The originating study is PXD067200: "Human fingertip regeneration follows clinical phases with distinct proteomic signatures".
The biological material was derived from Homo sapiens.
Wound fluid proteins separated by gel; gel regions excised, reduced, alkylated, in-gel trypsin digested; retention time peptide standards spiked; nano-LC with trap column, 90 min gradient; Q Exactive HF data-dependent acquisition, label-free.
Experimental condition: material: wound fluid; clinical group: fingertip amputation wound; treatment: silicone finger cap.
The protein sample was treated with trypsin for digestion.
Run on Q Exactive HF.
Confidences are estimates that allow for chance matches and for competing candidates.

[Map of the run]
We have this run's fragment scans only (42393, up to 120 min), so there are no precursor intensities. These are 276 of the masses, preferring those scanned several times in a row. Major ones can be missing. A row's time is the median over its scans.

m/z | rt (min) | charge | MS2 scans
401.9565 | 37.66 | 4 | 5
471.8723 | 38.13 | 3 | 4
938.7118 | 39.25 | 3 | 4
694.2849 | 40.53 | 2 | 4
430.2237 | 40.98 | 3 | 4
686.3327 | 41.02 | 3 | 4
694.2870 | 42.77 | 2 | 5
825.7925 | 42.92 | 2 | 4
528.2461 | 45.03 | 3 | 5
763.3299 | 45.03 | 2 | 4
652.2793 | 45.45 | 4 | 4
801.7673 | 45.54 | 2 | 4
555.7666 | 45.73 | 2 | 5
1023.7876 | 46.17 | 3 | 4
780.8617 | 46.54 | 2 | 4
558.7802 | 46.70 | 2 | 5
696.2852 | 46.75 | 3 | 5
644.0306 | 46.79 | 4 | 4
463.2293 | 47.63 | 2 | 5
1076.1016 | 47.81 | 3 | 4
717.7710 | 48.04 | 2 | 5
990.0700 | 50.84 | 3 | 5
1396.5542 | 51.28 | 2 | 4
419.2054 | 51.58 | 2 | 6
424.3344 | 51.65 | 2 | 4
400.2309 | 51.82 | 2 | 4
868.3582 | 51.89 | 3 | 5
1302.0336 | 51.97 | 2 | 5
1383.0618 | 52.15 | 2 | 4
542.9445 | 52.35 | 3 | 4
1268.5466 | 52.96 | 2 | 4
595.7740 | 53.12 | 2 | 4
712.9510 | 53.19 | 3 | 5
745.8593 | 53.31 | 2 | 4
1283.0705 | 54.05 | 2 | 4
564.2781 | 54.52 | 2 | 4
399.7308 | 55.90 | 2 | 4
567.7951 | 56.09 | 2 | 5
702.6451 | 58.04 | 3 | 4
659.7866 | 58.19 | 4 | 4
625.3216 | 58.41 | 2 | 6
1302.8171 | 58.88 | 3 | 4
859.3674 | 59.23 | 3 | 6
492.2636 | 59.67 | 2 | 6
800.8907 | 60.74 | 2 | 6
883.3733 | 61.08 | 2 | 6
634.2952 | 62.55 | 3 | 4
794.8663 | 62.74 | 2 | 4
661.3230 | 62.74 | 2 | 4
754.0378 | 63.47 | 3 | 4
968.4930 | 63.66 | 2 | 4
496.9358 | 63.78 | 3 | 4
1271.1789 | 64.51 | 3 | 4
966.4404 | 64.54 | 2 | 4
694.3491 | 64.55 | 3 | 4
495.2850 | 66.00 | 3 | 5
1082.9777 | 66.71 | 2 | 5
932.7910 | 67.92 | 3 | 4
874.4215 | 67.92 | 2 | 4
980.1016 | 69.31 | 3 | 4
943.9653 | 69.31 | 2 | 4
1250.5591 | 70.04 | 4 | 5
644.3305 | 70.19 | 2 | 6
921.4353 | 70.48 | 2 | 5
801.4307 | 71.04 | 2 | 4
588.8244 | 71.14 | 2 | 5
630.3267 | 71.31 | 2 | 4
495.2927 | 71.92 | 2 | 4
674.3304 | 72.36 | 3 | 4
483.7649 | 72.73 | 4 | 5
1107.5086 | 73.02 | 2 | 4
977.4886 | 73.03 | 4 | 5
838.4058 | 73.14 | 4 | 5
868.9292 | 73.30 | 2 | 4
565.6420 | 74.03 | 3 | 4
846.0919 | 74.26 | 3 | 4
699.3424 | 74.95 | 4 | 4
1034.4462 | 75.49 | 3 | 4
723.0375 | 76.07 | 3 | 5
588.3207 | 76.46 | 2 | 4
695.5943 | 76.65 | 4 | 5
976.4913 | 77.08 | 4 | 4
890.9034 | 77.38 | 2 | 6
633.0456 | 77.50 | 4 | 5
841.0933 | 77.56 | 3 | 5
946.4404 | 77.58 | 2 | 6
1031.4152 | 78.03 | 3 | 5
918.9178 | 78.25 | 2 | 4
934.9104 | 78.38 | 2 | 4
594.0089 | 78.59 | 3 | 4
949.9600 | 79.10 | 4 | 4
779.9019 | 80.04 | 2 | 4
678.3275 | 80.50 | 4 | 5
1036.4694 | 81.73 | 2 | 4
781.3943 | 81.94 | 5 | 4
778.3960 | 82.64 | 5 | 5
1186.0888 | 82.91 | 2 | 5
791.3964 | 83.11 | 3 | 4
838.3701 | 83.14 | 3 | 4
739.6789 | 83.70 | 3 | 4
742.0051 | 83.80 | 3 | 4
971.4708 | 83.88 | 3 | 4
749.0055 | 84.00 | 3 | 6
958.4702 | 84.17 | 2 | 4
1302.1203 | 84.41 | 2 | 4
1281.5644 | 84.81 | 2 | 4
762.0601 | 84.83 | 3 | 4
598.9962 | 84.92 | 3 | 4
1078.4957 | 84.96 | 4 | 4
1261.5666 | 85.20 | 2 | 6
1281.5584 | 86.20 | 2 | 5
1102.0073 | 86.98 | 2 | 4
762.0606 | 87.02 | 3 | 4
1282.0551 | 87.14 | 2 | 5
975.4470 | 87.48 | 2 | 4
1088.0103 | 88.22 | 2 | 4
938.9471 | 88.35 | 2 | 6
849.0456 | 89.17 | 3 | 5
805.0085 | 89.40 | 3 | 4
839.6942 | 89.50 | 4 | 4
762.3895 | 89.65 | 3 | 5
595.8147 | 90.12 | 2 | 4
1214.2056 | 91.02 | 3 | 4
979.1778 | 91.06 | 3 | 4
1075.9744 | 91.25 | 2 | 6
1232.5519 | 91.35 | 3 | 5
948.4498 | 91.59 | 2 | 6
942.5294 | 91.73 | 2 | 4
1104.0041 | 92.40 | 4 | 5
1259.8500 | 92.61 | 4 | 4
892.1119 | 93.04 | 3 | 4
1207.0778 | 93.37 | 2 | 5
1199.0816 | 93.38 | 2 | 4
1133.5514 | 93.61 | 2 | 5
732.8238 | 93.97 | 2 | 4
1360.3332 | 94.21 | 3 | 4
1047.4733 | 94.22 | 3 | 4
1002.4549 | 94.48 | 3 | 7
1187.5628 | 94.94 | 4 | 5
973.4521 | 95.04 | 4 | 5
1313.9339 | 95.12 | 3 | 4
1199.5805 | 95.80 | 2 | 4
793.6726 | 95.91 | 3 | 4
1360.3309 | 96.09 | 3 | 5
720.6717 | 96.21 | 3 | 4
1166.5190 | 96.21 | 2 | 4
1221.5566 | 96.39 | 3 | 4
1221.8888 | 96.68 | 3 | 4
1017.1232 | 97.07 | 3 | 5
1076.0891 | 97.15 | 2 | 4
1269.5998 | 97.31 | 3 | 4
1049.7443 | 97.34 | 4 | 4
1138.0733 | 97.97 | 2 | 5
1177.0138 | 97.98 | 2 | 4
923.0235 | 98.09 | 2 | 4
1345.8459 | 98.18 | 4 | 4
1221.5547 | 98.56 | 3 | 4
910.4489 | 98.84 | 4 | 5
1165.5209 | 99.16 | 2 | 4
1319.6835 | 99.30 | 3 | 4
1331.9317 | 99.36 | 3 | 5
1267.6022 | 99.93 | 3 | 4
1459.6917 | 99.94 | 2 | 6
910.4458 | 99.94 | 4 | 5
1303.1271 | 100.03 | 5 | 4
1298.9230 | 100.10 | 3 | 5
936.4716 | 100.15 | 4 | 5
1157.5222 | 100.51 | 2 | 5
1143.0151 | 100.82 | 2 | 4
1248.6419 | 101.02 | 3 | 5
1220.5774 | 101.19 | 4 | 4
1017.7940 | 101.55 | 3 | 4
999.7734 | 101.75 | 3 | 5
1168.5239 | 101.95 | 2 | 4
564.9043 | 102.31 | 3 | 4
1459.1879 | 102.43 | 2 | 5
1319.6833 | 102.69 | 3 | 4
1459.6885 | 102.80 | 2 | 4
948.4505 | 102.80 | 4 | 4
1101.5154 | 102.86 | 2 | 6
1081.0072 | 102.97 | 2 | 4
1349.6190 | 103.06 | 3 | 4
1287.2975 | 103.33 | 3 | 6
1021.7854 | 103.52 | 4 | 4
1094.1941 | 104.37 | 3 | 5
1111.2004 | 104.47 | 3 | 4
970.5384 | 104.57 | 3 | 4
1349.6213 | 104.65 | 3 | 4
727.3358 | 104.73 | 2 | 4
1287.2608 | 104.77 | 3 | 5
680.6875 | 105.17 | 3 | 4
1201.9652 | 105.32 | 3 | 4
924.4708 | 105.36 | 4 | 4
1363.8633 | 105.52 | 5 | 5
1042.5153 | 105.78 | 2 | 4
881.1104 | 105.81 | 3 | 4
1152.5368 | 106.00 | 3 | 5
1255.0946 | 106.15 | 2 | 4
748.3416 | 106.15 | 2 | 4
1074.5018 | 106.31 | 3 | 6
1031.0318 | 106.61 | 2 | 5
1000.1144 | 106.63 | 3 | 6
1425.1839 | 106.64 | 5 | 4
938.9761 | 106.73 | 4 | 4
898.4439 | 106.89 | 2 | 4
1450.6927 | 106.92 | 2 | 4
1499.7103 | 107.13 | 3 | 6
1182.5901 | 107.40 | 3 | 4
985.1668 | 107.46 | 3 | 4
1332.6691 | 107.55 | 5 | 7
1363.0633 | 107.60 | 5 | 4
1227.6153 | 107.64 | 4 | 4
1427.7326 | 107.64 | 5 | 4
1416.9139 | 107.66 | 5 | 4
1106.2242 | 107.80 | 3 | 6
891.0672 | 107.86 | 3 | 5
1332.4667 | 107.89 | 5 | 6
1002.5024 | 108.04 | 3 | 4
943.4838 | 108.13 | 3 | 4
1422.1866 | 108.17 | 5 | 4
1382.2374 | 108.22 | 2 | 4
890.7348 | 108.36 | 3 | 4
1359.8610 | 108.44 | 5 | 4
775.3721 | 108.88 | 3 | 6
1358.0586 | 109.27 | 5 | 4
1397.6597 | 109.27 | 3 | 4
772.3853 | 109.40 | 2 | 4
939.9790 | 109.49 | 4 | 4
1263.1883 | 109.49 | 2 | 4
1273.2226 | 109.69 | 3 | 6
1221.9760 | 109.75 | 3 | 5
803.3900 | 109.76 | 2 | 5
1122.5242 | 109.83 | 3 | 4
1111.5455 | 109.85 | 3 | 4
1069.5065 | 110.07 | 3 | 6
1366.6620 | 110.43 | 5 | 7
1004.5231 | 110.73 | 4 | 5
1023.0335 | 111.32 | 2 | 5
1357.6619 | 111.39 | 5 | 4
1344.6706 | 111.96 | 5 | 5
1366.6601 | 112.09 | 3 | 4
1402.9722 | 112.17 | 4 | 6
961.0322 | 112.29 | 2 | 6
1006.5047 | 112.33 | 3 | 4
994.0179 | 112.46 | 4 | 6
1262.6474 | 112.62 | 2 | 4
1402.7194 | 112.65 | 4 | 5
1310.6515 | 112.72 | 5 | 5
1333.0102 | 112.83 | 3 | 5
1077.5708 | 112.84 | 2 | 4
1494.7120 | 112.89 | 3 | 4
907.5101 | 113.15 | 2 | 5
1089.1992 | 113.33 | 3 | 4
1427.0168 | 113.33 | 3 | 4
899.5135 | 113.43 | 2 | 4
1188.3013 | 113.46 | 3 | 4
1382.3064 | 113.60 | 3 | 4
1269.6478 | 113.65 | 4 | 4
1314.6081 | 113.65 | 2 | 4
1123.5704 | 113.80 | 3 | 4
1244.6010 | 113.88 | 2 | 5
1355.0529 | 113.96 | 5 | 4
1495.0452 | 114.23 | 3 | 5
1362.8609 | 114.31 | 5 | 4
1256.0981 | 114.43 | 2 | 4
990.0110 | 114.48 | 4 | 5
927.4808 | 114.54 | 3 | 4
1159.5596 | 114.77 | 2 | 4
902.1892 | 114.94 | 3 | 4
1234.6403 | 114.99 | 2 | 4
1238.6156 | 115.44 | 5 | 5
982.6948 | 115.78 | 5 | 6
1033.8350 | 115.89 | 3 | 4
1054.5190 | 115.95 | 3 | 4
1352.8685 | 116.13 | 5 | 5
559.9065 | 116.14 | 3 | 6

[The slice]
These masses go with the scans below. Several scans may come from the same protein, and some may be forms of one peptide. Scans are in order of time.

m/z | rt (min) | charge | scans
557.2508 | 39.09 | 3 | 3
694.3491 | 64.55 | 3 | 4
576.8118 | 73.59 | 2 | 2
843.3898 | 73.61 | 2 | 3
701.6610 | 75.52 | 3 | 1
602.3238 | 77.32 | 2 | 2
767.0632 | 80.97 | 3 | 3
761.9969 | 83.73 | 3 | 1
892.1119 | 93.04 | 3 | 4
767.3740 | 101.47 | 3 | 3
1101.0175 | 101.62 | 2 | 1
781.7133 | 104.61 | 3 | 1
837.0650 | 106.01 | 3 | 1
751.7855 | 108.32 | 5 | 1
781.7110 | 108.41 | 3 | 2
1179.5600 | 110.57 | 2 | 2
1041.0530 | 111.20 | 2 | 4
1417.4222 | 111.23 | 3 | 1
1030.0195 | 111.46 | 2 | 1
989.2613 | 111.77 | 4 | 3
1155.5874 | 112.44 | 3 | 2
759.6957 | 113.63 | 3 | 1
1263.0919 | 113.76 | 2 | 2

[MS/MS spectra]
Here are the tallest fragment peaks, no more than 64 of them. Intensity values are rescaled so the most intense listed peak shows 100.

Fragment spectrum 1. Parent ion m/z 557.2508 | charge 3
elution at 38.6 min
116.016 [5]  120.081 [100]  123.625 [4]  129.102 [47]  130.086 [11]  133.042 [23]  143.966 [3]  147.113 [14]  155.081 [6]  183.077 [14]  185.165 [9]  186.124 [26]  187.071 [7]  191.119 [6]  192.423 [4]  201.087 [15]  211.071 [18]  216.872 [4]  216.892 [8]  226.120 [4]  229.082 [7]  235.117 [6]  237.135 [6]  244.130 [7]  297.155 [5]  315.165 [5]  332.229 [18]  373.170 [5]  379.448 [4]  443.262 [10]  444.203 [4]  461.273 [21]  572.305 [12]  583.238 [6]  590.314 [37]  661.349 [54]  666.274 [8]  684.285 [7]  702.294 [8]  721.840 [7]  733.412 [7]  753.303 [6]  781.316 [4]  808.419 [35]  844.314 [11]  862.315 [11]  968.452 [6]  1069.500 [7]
Assigned peaks: 120.081 immonium F, 129.102 y1-H2O, 130.086 y1-NH3, 133.042 immonium C(cam), 147.113 y1, 186.124 int(GK), 187.071 int(EG), 201.087 a2, 211.071 b2-H2O, 229.082 b2, 244.130 int(DK), 297.155 int(EGK-H2O), 315.165 int(EGK), 332.229 y3, 373.170 int(DKE), 443.262 y4-H2O, 461.273 y4, 572.305 y5-H2O, 583.238 b5-H2O, 590.314 y5, 661.349 y6, 684.285 b6-H2O, 702.294 b6, 808.419 y7, 844.314 b7-H2O, 968.452 y8, 1069.500 y9
Hits:
  (ac)-ADDKETC(cam)FAEEGKK (confidence 85%)
  something else (confidence 15%)
Protein: Albumin (ALB, P02768)

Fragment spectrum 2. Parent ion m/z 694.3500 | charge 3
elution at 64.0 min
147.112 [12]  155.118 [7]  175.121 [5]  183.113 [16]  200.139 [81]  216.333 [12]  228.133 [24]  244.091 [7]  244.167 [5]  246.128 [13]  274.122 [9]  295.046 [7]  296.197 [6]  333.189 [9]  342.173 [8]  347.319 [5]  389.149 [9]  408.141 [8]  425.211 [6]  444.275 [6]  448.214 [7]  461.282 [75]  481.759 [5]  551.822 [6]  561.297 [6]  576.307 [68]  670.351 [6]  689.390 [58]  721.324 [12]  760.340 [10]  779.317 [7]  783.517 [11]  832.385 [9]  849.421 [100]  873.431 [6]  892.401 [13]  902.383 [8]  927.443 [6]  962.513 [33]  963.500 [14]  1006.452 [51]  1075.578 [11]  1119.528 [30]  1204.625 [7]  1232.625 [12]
Assigned peaks: 147.112 y1, 200.139 a2, 228.133 b2, 244.091 int(NE), 246.128 int(LC(cam)-CO), 274.122 int(LC(cam)), 342.173 b3, 389.149 int(C(cam)LD), 408.141 int(DYE), 425.211 y7++, 461.282 y4, 481.759 y8++, 576.307 y5, 689.390 y6, 832.385 y7-NH3, 849.421 y7, 927.443 y15++, 962.513 y8, 1006.452 b8, 1075.578 y9, 1119.528 b9, 1204.625 y10, 1232.625 b10
Hits:
  NLNEKDYELLC(cam)LDGTRK (confidence 90%)

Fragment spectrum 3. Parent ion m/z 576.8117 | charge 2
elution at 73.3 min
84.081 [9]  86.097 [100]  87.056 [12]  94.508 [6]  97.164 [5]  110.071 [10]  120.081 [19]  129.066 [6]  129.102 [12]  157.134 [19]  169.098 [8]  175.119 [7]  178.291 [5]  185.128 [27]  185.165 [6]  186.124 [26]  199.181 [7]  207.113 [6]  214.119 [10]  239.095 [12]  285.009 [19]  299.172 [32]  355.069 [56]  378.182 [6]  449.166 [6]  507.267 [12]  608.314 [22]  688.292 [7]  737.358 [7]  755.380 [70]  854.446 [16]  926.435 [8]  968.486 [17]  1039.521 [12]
Assigned peaks: 86.097 immonium L/I, 87.056 immonium N, 120.081 immonium F, 157.134 a2, 175.119 y1, 185.128 b2, 186.124 int(NV-CO), 214.119 int(NV), 299.172 b3, 507.267 y4, 608.314 y5, 755.380 y6, 854.446 y7, 968.486 y8, 1039.521 y9
Hits:
  IANVFTNAFR (confidence 99%)
Protein: Myeloperoxidase (MPO, P05164)

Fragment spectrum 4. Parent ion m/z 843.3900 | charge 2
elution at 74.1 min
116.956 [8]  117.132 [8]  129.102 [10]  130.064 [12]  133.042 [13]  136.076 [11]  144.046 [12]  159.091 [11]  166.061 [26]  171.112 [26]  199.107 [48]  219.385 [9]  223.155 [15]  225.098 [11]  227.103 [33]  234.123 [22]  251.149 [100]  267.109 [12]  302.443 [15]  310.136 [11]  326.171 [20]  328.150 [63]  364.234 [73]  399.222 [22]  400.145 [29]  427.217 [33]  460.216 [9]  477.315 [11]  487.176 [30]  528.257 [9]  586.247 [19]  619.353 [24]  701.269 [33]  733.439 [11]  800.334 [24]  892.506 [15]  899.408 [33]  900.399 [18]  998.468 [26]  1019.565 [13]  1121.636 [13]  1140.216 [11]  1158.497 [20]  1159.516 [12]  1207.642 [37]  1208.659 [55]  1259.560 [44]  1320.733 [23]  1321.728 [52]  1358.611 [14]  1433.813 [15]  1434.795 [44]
Assigned peaks: 133.042 immonium C(cam), 171.112 a2, 199.107 b2, 310.136 b3-H2O, 326.171 int(PEV), 328.150 b3, 399.222 a4, 400.145 y3, 427.217 b4, 487.176 y4, 528.257 b5, 586.247 y5, 701.269 y6, 800.334 y7, 899.408 y8, 998.468 y9, 1158.497 y10, 1259.560 y11, 1358.611 y12
Hits:
  TPEVTC(cam)VVVDVSHED (confidence 99%)
Protein: Immunoglobulin gamma-1 heavy chain (P0DOX5) (or a close relative)

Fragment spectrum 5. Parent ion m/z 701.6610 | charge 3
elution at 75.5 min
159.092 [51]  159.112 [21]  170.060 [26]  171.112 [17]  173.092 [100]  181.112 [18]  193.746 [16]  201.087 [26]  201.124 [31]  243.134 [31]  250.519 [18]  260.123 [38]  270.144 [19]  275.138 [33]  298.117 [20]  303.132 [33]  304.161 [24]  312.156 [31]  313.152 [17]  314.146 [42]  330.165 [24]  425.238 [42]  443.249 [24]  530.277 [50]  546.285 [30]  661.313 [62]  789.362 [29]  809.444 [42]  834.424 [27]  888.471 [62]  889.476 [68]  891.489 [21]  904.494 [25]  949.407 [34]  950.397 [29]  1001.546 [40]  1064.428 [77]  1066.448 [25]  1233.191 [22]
Assigned peaks: 304.161 y2, 314.146 b3, 546.285 y4, 661.313 y5, 789.362 y6, 949.407 y7, 1064.428 y8
Hits:
  GQQLVEAAEIDC(cam)QDLEER (confidence 90%)
Protein: Spectrin beta chain, erythrocytic (SPTB, P11277)

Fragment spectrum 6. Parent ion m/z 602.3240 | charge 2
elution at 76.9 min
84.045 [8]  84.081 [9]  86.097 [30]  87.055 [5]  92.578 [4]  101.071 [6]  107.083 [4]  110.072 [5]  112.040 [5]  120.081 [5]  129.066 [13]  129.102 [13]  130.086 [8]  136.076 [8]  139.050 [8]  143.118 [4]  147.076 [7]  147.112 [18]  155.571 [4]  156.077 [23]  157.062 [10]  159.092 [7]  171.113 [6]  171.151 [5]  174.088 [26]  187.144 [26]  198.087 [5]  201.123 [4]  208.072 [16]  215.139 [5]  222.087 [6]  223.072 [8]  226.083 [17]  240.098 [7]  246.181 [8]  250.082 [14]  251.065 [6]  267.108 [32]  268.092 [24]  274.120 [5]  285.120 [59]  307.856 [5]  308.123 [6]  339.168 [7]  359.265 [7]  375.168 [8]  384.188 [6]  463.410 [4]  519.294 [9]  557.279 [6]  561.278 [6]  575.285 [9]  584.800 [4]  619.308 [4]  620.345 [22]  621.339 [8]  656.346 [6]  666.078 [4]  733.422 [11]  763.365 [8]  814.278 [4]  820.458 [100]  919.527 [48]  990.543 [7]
Assigned peaks: 84.045 immonium Q-NH3, 84.081 immonium K-NH3, 86.097 immonium L/I, 87.055 immonium N, 101.071 immonium Q, 129.066 a1, 129.102 y1-H2O, 130.086 y1-NH3, 147.112 y1, 157.062 b1, 187.144 int(LT-CO), 201.123 int(SL), 215.139 int(LT), 246.181 y2, 267.108 b2-H2O, 268.092 b2-NH3, 274.120 int(C(cam)L), 285.120 b2, 359.265 y3, 375.168 int(LTC(cam)), 384.188 b3, 519.294 y4, 620.345 y5, 733.422 y6, 820.458 y7, 919.527 y8
Hits:
  (ac)-NQVSLTC(cam)LVK (confidence 80%)
  something else (confidence 20%)
Protein: Immunoglobulin gamma-1 heavy chain (P0DOX5) (or a close relative), if the peptide is right

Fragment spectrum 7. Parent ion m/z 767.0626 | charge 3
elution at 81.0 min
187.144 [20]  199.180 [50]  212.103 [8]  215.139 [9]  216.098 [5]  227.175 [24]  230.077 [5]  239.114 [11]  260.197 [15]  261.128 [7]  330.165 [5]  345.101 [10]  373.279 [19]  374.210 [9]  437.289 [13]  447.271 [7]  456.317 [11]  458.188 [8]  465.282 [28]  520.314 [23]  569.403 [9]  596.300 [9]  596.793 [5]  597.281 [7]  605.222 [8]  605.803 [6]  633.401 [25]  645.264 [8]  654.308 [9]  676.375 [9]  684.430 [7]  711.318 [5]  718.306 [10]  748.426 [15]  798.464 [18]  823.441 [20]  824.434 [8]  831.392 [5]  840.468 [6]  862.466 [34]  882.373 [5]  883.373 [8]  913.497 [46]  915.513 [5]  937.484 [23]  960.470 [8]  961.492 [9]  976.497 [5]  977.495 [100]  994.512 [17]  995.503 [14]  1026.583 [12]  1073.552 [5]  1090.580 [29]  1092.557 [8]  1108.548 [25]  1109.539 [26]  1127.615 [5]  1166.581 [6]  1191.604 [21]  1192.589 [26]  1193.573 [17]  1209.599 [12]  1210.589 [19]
Assigned peaks: 187.144 y3++, 199.180 a2, 212.103 int(PN), 215.139 int(IT), 216.098 int(NT), 227.175 b2, 230.077 int(DN), 239.114 int(TH), 260.197 y2, 261.128 int(IM(ox)), 330.165 int(TLD), 345.101 int(DND), 373.279 y3, 374.210 int(IM(ox)L), 437.289 a4, 447.271 b4-H2O, 456.317 y4-CH4SO, 458.188 int(LDND), 465.282 b4, 520.314 y4, 569.403 y5-CH4SO, 596.300 b11-H2O++, 596.793 b11-NH3++, 633.401 y5, 676.375 b6, 684.430 y6-CH4SO, 748.426 y6, 823.441 b7, 862.466 y7, 913.497 y8-CH4SO, 937.484 b8, 960.470 y8-NH3, 976.497 b9-H2O, 977.495 y8, 994.512 b9, 1026.583 y9-CH4SO, 1073.552 y9-NH3, 1090.580 y9, 1108.548 b10, 1191.604 b11-H2O, 1192.589 b11-NH3, 1209.599 b11
Hits:
  IITHPNFNGNTLDNDIM(ox)LIK (confidence 99%)
Protein: Trypsin (P00761, Sus scrofa), a common contaminant

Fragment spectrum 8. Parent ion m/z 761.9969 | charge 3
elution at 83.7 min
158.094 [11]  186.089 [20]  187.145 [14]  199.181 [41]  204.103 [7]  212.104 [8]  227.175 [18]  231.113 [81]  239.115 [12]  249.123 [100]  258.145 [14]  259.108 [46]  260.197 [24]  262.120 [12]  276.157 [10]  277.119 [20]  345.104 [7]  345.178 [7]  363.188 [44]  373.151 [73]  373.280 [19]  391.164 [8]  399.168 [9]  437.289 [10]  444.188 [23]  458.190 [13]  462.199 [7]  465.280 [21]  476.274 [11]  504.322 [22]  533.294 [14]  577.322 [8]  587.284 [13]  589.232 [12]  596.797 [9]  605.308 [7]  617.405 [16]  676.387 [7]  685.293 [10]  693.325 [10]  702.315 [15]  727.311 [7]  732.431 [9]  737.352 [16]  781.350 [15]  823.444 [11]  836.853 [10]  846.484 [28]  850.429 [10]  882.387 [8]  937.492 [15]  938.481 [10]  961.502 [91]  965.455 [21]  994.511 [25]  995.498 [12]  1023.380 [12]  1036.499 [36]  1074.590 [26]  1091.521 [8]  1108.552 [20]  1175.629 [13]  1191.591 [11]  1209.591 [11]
Assigned peaks: 249.123 a2, 258.145 y2-H2O, 259.108 b2-H2O, 276.157 y2, 277.119 b2, 345.178 y3-H2O, 363.188 y3, 373.151 b3-H2O, 391.164 b3, 444.188 b4-H2O, 462.199 b4, 476.274 y4, 577.322 y5, 587.284 y10++, 737.352 y6, 850.429 y7, 965.455 y8, 1036.499 y9
Hits:
  EFNAETFTFHADIC(cam)TLSEK, carrying an aluminium ion in place of three protons (+23.958 Da) at an undetermined site (confidence 90%)
Protein: Albumin (ALB, P02768)

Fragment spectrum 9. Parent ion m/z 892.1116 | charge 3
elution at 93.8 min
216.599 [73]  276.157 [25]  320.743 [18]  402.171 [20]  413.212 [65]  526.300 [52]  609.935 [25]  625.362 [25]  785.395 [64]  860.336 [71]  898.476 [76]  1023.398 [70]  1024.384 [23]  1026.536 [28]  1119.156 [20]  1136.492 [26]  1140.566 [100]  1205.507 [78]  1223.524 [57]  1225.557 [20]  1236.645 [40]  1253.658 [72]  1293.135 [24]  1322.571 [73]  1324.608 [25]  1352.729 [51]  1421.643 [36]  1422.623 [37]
Assigned peaks: 276.157 y2, 413.212 y3, 526.300 y4, 625.362 y5, 785.395 y6, 860.336 b7, 898.476 y7, 1023.398 b8, 1026.536 y8, 1136.492 b9, 1140.566 y9, 1205.507 b10-H2O, 1223.524 b10, 1236.645 y10-NH3, 1253.658 y10, 1322.571 b11, 1352.729 y11, 1421.643 b12
Hits:
  RMPC(cam)AEDYLSVVLNQLC(cam)VLHEK (confidence 99%)
Protein: Albumin (ALB, P02768)

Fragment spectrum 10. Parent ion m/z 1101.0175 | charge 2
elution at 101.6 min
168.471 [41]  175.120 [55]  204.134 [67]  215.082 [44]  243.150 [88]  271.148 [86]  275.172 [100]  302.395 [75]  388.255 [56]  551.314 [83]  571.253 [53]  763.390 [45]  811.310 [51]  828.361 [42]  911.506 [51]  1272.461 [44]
Assigned peaks: 204.134 y2, 243.150 a2, 271.148 b2, 275.172 y3, 388.255 y4, 551.314 y5, 571.253 b5, 828.361 b8, 911.506 y9
Hits:
  (+26)-IMNGEADAM(ox)SLDGGFVYIAGK (confidence 40%)
  something else (confidence 60%)
Protein: Serotransferrin (TF, P02787), if the peptide is right

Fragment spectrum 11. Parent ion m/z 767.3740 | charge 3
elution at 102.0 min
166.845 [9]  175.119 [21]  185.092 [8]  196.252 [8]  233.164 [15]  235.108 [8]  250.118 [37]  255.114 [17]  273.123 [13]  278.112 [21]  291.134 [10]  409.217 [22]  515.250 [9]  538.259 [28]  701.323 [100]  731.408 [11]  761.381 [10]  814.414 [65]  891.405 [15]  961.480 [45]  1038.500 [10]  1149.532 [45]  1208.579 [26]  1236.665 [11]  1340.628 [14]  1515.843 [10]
Assigned peaks: 175.119 y1, 235.108 int(YA), 250.118 a2, 278.112 b2, 409.217 y3, 538.259 y4, 701.323 y5, 814.414 y6, 891.405 b8, 961.480 y7, 1038.500 b9, 1149.532 y9, 1208.579 b11
Hits:
  NYAEAKDVFLGMFLYEYAR (confidence 99%)
Protein: Albumin (ALB, P02768)

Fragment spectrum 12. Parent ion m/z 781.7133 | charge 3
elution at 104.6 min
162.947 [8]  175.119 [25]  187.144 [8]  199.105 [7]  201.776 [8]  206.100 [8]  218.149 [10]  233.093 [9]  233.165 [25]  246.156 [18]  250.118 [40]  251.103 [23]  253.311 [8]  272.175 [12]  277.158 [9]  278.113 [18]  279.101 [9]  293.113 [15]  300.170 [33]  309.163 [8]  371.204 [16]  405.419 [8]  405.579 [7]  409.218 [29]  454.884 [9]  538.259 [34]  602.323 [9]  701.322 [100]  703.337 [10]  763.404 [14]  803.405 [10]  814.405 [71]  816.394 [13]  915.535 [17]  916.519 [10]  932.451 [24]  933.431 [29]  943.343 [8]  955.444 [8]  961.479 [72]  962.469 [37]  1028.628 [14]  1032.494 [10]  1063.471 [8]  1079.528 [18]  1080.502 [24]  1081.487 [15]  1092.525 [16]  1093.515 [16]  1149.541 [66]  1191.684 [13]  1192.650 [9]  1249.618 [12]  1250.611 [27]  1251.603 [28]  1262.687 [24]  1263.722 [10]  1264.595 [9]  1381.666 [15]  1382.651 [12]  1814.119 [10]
Relative to scan 11, the neutral mass is about 43.02 Da heavier. Recurring here: scan 11's b2, y1, y3, y4, y5, y6, y7 and y9. Shifted by that mass: that scan's b11 to 1251.603.
Assigned peaks: 175.119 y1, 246.156 y2, 250.118 a2, 278.113 b2, 293.113 int(YE), 409.218 y3, 538.259 y4, 701.322 y5, 803.405 y13-H2O++, 814.405 y6, 961.479 y7, 1063.471 b9-H2O, 1081.487 b9, 1092.525 y8, 1149.541 y9, 1251.603 b11, 1382.651 b12
Hits:
  NYAEAK(carb)DVFLGMFLYEYAR (confidence 80%)
  something else (confidence 20%)
Protein: Albumin (ALB, P02768), if the peptide is right

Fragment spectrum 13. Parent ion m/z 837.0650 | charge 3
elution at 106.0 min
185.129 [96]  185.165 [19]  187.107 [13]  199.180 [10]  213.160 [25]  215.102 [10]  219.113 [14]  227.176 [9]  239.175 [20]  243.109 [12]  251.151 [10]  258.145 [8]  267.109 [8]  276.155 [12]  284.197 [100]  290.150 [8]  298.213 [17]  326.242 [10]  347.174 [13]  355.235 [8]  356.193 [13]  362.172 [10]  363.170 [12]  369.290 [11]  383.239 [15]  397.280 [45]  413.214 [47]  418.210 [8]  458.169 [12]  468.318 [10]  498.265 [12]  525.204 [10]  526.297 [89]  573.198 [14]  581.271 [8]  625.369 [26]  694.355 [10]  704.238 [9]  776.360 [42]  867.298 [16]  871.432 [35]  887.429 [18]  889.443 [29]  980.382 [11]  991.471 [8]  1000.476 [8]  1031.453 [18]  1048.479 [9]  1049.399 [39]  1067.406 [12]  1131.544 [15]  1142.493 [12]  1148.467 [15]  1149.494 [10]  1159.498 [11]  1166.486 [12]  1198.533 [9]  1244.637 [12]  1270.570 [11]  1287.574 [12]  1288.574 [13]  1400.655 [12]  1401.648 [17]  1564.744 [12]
Relative to scan 9, the neutral mass is about 165.14 Da lighter. The peaks in common include that scan's y2, y3, y4 and y5.
Assigned peaks: 258.145 y2-H2O, 276.155 y2, 356.193 int(LNQ), 413.214 y3, 458.169 int(PC(cam)AE), 526.297 y4, 573.198 int(PC(cam)AED), 625.369 y5, 704.238 b6, 776.360 y6, 867.298 b7, 871.432 y7-H2O, 889.443 y7, 980.382 b8, 1000.476 y8-NH3, 1049.399 b9-H2O, 1067.406 b9, 1131.544 y9, 1148.467 b10-H2O, 1166.486 b10, 1244.637 y10
Hits:
  MPC(cam)AEDYLSVVLNQLC(triox)VLHEK (confidence 90%)
Protein: Albumin (ALB, P02768)

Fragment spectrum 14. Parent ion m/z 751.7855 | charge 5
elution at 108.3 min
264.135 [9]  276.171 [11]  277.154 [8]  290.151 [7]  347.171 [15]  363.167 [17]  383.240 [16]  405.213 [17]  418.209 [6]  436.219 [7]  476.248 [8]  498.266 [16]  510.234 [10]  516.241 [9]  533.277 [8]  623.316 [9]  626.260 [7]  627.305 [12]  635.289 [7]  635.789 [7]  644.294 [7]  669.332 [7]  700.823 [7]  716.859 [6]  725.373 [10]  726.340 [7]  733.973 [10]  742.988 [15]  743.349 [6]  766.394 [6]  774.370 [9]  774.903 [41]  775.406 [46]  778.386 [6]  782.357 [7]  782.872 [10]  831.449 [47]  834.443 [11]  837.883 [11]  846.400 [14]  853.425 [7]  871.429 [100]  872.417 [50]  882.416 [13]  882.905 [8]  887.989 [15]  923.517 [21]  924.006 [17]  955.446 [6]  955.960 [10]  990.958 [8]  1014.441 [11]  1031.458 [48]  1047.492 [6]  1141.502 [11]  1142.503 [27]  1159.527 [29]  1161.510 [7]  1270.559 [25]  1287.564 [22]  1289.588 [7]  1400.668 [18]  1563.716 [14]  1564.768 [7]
Assigned peaks: 276.171 b2, 277.154 int(YL), 290.151 int(AFA), 347.171 int(FAQ), 363.167 int(AQY), 383.240 y3, 405.213 int(QYL), 418.209 int(AFAQ), 436.219 y7++, 476.248 int(AQYL), 498.266 y4, 510.234 int(FAQY), 516.241 y8++, 626.260 int(PFEDH), 627.305 y5, 635.289 y10-H2O++, 635.789 y10-NH3++, 644.294 y10++, 700.823 y11++, 716.859 b12-NH3++, 725.373 b12++, 766.394 b13-NH3++, 774.370 y6, 774.903 b13++, 775.406 b13++ isotope, 782.357 y12++, 831.449 b14++, 837.883 y13-NH3++, 846.400 y13++, 853.425 y7-H2O, 871.429 y7, 887.989 b15++, 923.517 b16++, 955.446 y15++, 990.958 y16++, 1014.441 y8-NH3, 1031.458 y8, 1047.492 y17++, 1141.502 y9-H2O, 1142.503 y9-NH3, 1159.527 y9, 1270.559 y10-NH3, 1287.564 y10, 1400.668 y11, 1563.716 y12, 1564.768 b26++
Hits:
  FKDLGEENFK(cam)ALVLIAFAQYLQQC(cam)PFEDHVK (confidence 30%)
  FKD(cam)LGEENFKALVLIAFAQYLQQC(cam)PFEDHVK (confidence 10%)
  FKDLGE(cam)ENFKALVLIAFAQYLQQC(cam)PFEDHVK (confidence 10%)
  FKDLGEE(cam)NFKALVLIAFAQYLQQC(cam)PFEDHVK (confidence 10%)
  something else (confidence 40%)
Protein: Albumin (ALB, P02768), if the peptide is right

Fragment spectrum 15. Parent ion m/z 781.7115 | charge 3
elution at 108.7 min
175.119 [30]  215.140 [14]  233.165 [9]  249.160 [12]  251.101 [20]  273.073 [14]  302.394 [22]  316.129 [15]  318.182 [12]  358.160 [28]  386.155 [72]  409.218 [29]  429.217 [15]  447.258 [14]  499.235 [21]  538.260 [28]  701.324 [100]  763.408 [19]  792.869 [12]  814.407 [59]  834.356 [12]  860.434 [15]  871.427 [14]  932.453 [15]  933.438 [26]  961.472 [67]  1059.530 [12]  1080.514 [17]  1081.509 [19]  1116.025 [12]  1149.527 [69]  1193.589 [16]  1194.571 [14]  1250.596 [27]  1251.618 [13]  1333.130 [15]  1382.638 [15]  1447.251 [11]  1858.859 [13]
Assigned peaks: 175.119 y1, 318.182 int(FLG), 409.218 y3, 538.260 y4, 701.324 y5, 814.407 y6, 961.472 y7, 1081.509 b9, 1149.527 y9, 1194.571 b10, 1251.618 b11, 1382.638 b12
Hits:
  NYAEAK(carb)DVFLGMFLYEYAR (confidence 40%)
  (carb)-NYAEAKDVFLGMFLYEYAR (confidence 40%)
  something else (confidence 20%)
Protein: Albumin (ALB, P02768), if the peptide is right

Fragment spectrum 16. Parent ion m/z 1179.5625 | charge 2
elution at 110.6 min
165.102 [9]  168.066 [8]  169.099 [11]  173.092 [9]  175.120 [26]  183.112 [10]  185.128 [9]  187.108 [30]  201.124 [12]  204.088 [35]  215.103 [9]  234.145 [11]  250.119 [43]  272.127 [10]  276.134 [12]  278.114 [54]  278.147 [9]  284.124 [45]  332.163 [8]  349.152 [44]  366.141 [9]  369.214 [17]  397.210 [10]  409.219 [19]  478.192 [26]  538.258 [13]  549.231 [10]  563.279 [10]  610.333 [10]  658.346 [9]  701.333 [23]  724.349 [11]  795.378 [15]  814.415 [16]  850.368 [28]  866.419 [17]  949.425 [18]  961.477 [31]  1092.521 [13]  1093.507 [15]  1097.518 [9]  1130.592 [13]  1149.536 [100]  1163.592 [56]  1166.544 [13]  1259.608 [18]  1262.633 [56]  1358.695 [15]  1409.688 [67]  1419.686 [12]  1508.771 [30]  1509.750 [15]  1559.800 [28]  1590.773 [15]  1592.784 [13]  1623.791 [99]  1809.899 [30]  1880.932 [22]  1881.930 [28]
Against scan 11, this peptide measures about 58.01 Da heavier. Shared peaks include that scan's b2, y1, y3, y4, y5, y6, y7 and y9. Shifted by that mass: that scan's b8 to 949.425.
Assigned peaks: 175.120 y1, 187.108 int(DV-CO), 215.103 int(DV), 250.119 a2, 278.114 b2, 349.152 b3, 409.219 y3, 478.192 b4, 538.258 y4, 549.231 b5, 701.333 y5, 814.415 y6, 850.368 b7, 949.425 b8, 961.477 y7, 1092.521 y8, 1149.536 y9, 1262.633 y10, 1409.688 y11, 1508.771 y12, 1623.791 y13, 1809.899 y14, 1880.932 y15, 1881.930 y15 isotope
Hits:
  NYAEAK(cm)DVFLGMFLYEYAR (confidence 75%)
  something else (confidence 25%)
Protein: Albumin (ALB, P02768), if the peptide is right

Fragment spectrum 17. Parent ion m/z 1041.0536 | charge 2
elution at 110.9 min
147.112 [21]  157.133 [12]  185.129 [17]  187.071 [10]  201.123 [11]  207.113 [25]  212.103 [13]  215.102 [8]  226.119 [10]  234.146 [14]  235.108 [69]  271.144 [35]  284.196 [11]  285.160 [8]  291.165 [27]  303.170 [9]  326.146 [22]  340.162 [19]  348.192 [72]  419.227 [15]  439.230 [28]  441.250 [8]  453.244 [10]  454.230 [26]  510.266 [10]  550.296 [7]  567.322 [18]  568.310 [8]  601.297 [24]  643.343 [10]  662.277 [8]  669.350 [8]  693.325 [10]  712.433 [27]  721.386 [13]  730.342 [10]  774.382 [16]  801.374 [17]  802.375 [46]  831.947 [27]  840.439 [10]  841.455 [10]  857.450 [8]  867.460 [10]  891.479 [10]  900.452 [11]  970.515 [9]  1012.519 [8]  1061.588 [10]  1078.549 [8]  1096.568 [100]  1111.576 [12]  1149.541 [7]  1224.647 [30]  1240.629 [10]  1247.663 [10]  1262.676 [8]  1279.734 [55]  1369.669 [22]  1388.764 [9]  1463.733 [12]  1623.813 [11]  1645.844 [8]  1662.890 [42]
Assigned peaks: 147.112 y1, 157.133 int(LA-CO), 185.129 int(LA), 207.113 a2, 212.103 int(PN), 234.146 y2, 235.108 b2, 291.165 y3, 326.146 int(PNN), 348.192 b3, 419.227 b4, 439.230 int(PNNL), 454.230 y4, 567.322 int(PNNLK), 601.297 y5, 643.343 int(PVVAEF), 730.342 y6, 801.374 y7, 831.947 y15++, 840.439 b8-NH3, 857.450 b8, 867.460 y16++, 900.452 y8, 1078.549 y10-H2O, 1096.568 y10, 1224.647 y11, 1645.844 y15-NH3, 1662.890 y15
Hits:
  AYLAPNNLKPVVAEFYGSK (confidence 99%)
Protein: Serotransferrin (TF, P02787)

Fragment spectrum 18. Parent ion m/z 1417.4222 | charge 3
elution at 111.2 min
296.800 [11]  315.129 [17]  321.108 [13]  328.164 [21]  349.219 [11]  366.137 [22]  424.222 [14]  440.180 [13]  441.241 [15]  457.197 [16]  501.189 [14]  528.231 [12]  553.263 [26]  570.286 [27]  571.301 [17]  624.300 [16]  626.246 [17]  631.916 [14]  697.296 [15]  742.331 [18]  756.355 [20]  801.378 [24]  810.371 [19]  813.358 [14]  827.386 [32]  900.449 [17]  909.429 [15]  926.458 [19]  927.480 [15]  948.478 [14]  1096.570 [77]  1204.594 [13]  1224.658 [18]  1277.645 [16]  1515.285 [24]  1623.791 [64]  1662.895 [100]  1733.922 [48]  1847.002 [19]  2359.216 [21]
Assigned peaks: nothing assigned
Hits: not identified

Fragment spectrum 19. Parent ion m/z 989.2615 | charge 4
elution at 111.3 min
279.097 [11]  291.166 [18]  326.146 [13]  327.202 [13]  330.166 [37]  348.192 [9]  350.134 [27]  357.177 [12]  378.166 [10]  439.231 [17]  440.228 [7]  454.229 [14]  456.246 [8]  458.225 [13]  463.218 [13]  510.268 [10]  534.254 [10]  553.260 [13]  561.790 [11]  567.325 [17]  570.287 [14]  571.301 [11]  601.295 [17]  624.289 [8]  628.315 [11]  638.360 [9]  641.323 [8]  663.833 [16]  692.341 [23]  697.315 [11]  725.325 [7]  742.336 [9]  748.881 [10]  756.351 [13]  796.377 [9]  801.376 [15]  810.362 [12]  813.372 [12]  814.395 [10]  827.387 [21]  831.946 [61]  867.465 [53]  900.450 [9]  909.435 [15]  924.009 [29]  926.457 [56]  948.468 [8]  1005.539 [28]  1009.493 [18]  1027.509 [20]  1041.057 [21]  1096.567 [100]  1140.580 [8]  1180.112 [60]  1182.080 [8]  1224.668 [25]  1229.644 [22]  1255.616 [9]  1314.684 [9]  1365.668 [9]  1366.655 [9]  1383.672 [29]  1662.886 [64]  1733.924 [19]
Compared with scan 17, this peptide measures about 1872.92 Da heavier. The peaks in common include scan 17's y5, y7, y8, y10, y11, y15, y15++ and y16++.
Assigned peaks: 279.097 int(YD), 291.166 y3, 326.146 int(PNN), 327.202 b4, 330.166 int(TLD), 348.192 int(AYL), 350.134 int(YDA), 357.177 int(ADAV), 378.166 int(VYD), 439.231 int(PNNL), 454.229 y4, 463.218 int(DAYL), 553.260 b6-NH3, 567.325 int(PNNLK), 570.287 b6, 601.295 y5, 641.323 b7, 756.351 b8, 801.376 y7, 810.362 b9-NH3, 827.387 b9, 831.946 y15++, 867.465 y16++, 900.450 y8, 909.435 b10-NH3, 924.009 y17++, 926.457 b10, 1005.539 y18++, 1009.493 b11-H2O, 1027.509 b11, 1041.057 y19++, 1096.567 y10, 1140.580 b12, 1180.112 y21++, 1224.668 y11, 1229.644 y22++, 1255.616 b13, 1314.684 y24++, 1365.668 b15-H2O, 1366.655 b15-NH3, 1383.672 b15, 1662.886 y15, 1733.924 y16
Hits:
  AIAANEADAVTLDAGLVYDAYLAPNNLKPVVAEFYGSK (confidence 99%)
Protein: Serotransferrin (TF, P02787)

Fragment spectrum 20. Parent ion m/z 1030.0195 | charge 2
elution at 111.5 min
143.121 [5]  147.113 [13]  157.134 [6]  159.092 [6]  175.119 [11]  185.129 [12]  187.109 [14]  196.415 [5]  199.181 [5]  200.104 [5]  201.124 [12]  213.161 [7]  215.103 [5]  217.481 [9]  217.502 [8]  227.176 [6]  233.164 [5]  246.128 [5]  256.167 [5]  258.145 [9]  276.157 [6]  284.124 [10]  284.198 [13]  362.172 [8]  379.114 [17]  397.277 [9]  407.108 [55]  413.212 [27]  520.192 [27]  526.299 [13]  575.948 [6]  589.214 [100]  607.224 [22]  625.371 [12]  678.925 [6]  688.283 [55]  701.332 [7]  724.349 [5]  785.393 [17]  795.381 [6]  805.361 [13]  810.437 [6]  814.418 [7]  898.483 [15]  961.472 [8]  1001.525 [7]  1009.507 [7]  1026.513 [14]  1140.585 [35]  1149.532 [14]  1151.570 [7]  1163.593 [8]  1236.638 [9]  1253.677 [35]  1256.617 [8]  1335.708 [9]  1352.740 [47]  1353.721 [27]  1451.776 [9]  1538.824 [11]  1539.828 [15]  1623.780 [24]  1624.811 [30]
Against scan 9, this peptide measures about 615.29 Da lighter. Recurring here: that scan's y3, y4, y5, y6, y7, y9, y10 and y11.
Assigned peaks: 147.113 y1, 258.145 y2-H2O, 276.157 y2, 413.212 y3, 526.299 y4, 625.371 y5, 785.393 y6, 898.483 y7, 1009.507 y8-NH3, 1140.585 y9, 1236.638 y10-NH3, 1253.677 y10, 1335.708 y11-NH3, 1352.740 y11, 1451.776 y12, 1538.824 y13, 1539.828 y13 isotope
Hits:
  EDYLSVVLNQLC(cam)VLHEK (confidence 90%)
Protein: Albumin (ALB, P02768)

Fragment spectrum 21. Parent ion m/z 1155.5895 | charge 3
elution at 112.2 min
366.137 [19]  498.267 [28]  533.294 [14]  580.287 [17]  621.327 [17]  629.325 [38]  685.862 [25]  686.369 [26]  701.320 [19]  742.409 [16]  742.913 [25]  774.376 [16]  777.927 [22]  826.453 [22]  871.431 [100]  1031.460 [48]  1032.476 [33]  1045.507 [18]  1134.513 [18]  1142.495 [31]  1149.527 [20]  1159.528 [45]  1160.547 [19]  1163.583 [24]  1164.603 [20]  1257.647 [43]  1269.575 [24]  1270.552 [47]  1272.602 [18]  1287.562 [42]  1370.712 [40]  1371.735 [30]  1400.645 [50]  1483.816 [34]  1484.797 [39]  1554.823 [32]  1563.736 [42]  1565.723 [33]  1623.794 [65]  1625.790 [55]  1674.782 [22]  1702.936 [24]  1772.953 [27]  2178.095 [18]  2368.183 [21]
Assigned peaks: 498.267 y4, 621.327 b11-NH3++, 686.369 b12++, 742.913 b13++, 774.376 y6, 871.431 y7, 1031.460 y8, 1142.495 y9-NH3, 1159.528 y9, 1269.575 y10-H2O, 1270.552 y10-NH3, 1287.562 y10, 1371.735 b12, 1400.645 y11, 1563.736 y12, 1674.782 y13-NH3, 1702.936 b15
Hits:
  DLGEENFK(me3)ALVLIAFAQYLQQC(cam)PFEDHVK (confidence 30%)
  something else (confidence 70%)
Protein: Albumin (ALB, P02768), if the peptide is right

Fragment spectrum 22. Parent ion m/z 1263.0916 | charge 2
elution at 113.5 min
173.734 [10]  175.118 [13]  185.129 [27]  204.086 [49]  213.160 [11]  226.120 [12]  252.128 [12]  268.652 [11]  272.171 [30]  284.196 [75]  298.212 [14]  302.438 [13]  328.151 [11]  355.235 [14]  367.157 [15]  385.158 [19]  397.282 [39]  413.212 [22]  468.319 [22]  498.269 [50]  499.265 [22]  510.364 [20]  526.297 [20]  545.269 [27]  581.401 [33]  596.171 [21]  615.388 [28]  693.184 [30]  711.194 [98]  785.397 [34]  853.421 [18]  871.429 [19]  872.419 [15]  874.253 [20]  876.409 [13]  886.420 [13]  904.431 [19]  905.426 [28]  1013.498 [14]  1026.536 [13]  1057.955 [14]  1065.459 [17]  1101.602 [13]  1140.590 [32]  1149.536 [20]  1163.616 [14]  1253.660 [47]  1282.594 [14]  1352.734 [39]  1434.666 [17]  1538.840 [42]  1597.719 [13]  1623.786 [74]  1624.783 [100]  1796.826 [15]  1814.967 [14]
Relative to scan 9, the neutral mass is about 149.14 Da lighter. The peaks in common include that scan's y3, y4, y6, y8, y9, y10 and y11. Shifted by that mass: that scan's b7 to 711.194 (b6 here), b8 to 874.253 (b7 here).
Assigned peaks: 413.212 y3, 526.297 y4, 596.171 b5, 693.184 b6-H2O, 711.194 b6, 785.397 y6, 874.253 b7, 1026.536 y8, 1140.590 y9, 1253.660 y10, 1352.734 y11, 1538.840 y13, 1814.967 y15
Hits:
  M(ox)PC(triox)AEDYLSVVLNQLC(cam)VLHEK (confidence 80%)
  something else (confidence 20%)
Protein: Albumin (ALB, P02768), if the peptide is right

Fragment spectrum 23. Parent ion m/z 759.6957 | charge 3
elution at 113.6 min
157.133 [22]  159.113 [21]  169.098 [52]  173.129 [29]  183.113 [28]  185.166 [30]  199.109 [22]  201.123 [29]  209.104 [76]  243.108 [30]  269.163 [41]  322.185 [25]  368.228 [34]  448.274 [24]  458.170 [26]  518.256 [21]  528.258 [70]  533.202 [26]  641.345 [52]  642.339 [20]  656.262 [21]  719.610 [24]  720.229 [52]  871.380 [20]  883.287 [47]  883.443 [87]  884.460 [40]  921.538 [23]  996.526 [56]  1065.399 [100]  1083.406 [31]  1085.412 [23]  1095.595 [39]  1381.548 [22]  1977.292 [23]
Assigned peaks: 173.129 int(LS-CO), 183.113 int(LS-H2O), 201.123 int(LS), 243.108 int(NQ), 269.163 y2, 368.228 y3, 458.170 int(PC(cam)AE), 528.258 y4, 641.345 y5, 720.229 b6, 883.287 b7, 883.443 y7, 996.526 y8, 1065.399 b9-H2O, 1083.406 b9, 1095.595 y9
Hits:
  M(ox)PC(cam)AEDYLSVVLNQLC(cam)VLH (confidence 95%)
Protein: Albumin (ALB, P02768)

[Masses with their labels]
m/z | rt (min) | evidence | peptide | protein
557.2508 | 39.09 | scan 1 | (ac)-ADDKETC(cam)FAEEGKK | ALB
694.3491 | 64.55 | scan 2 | NLNEKDYELLC(cam)LDGTRK | -
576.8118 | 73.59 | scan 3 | IANVFTNAFR | MPO
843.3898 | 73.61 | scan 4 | TPEVTC(cam)VVVDVSHED | Immunoglobulin gamma-1 heavy chain (P0DOX5) (or a close relative)
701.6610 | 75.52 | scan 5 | GQQLVEAAEIDC(cam)QDLEER | SPTB
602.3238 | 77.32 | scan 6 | (ac)-NQVSLTC(cam)LVK (uncertain) | Immunoglobulin gamma-1 heavy chain (P0DOX5) (or a close relative), if the peptide is right
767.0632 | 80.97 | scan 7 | IITHPNFNGNTLDNDIM(ox)LIK | Trypsin (P00761) of Sus scrofa, a contaminant
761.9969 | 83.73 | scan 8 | EFNAETFTFHADIC(cam)TLSEK + an aluminium ion in place of three protons (+23.958 Da) (site open) | ALB
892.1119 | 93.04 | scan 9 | RMPC(cam)AEDYLSVVLNQLC(cam)VLHEK | ALB
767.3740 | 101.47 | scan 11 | NYAEAKDVFLGMFLYEYAR | ALB
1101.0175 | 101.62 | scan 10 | (+26)-IMNGEADAM(ox)SLDGGFVYIAGK (only a guess) | TF, if the peptide is right
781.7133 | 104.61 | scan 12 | NYAEAK(carb)DVFLGMFLYEYAR (uncertain) | ALB, if the peptide is right
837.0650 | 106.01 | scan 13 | MPC(cam)AEDYLSVVLNQLC(triox)VLHEK | ALB
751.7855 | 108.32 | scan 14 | FKDLGEENFK(cam)ALVLIAFAQYLQQC(cam)PFEDHVK (only a guess) | ALB, if the peptide is right
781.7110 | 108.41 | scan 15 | NYAEAK(carb)DVFLGMFLYEYAR (only a guess) | ALB, if the peptide is right
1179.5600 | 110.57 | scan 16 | NYAEAK(cm)DVFLGMFLYEYAR (uncertain) | ALB, if the peptide is right
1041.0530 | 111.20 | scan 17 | AYLAPNNLKPVVAEFYGSK | TF
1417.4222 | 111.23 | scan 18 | unknown | -
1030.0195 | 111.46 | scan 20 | EDYLSVVLNQLC(cam)VLHEK | ALB
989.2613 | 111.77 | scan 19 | AIAANEADAVTLDAGLVYDAYLAPNNLKPVVAEFYGSK | TF
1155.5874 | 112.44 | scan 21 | DLGEENFK(me3)ALVLIAFAQYLQQC(cam)PFEDHVK (only a guess) | ALB, if the peptide is right
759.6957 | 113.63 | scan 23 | M(ox)PC(cam)AEDYLSVVLNQLC(cam)VLH | ALB
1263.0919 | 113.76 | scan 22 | M(ox)PC(triox)AEDYLSVVLNQLC(cam)VLHEK (uncertain) | ALB, if the peptide is right

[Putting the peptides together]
- Scans 1, 8, 9, 11, 13, 20 and 23: 7 peptides of Albumin (ALB, P02768). These scans cover residues 342-360, 469-490, 525-543 and 585-598 of its 609 residues. Scans 12, 14, 15, 16, 21 and 22 may belong here too.
- Scans 17 and 19: 2 peptides of Serotransferrin (TF, P02787). These scans cover residues 70-107 of its 698 residues. Scan 10 may belong here too.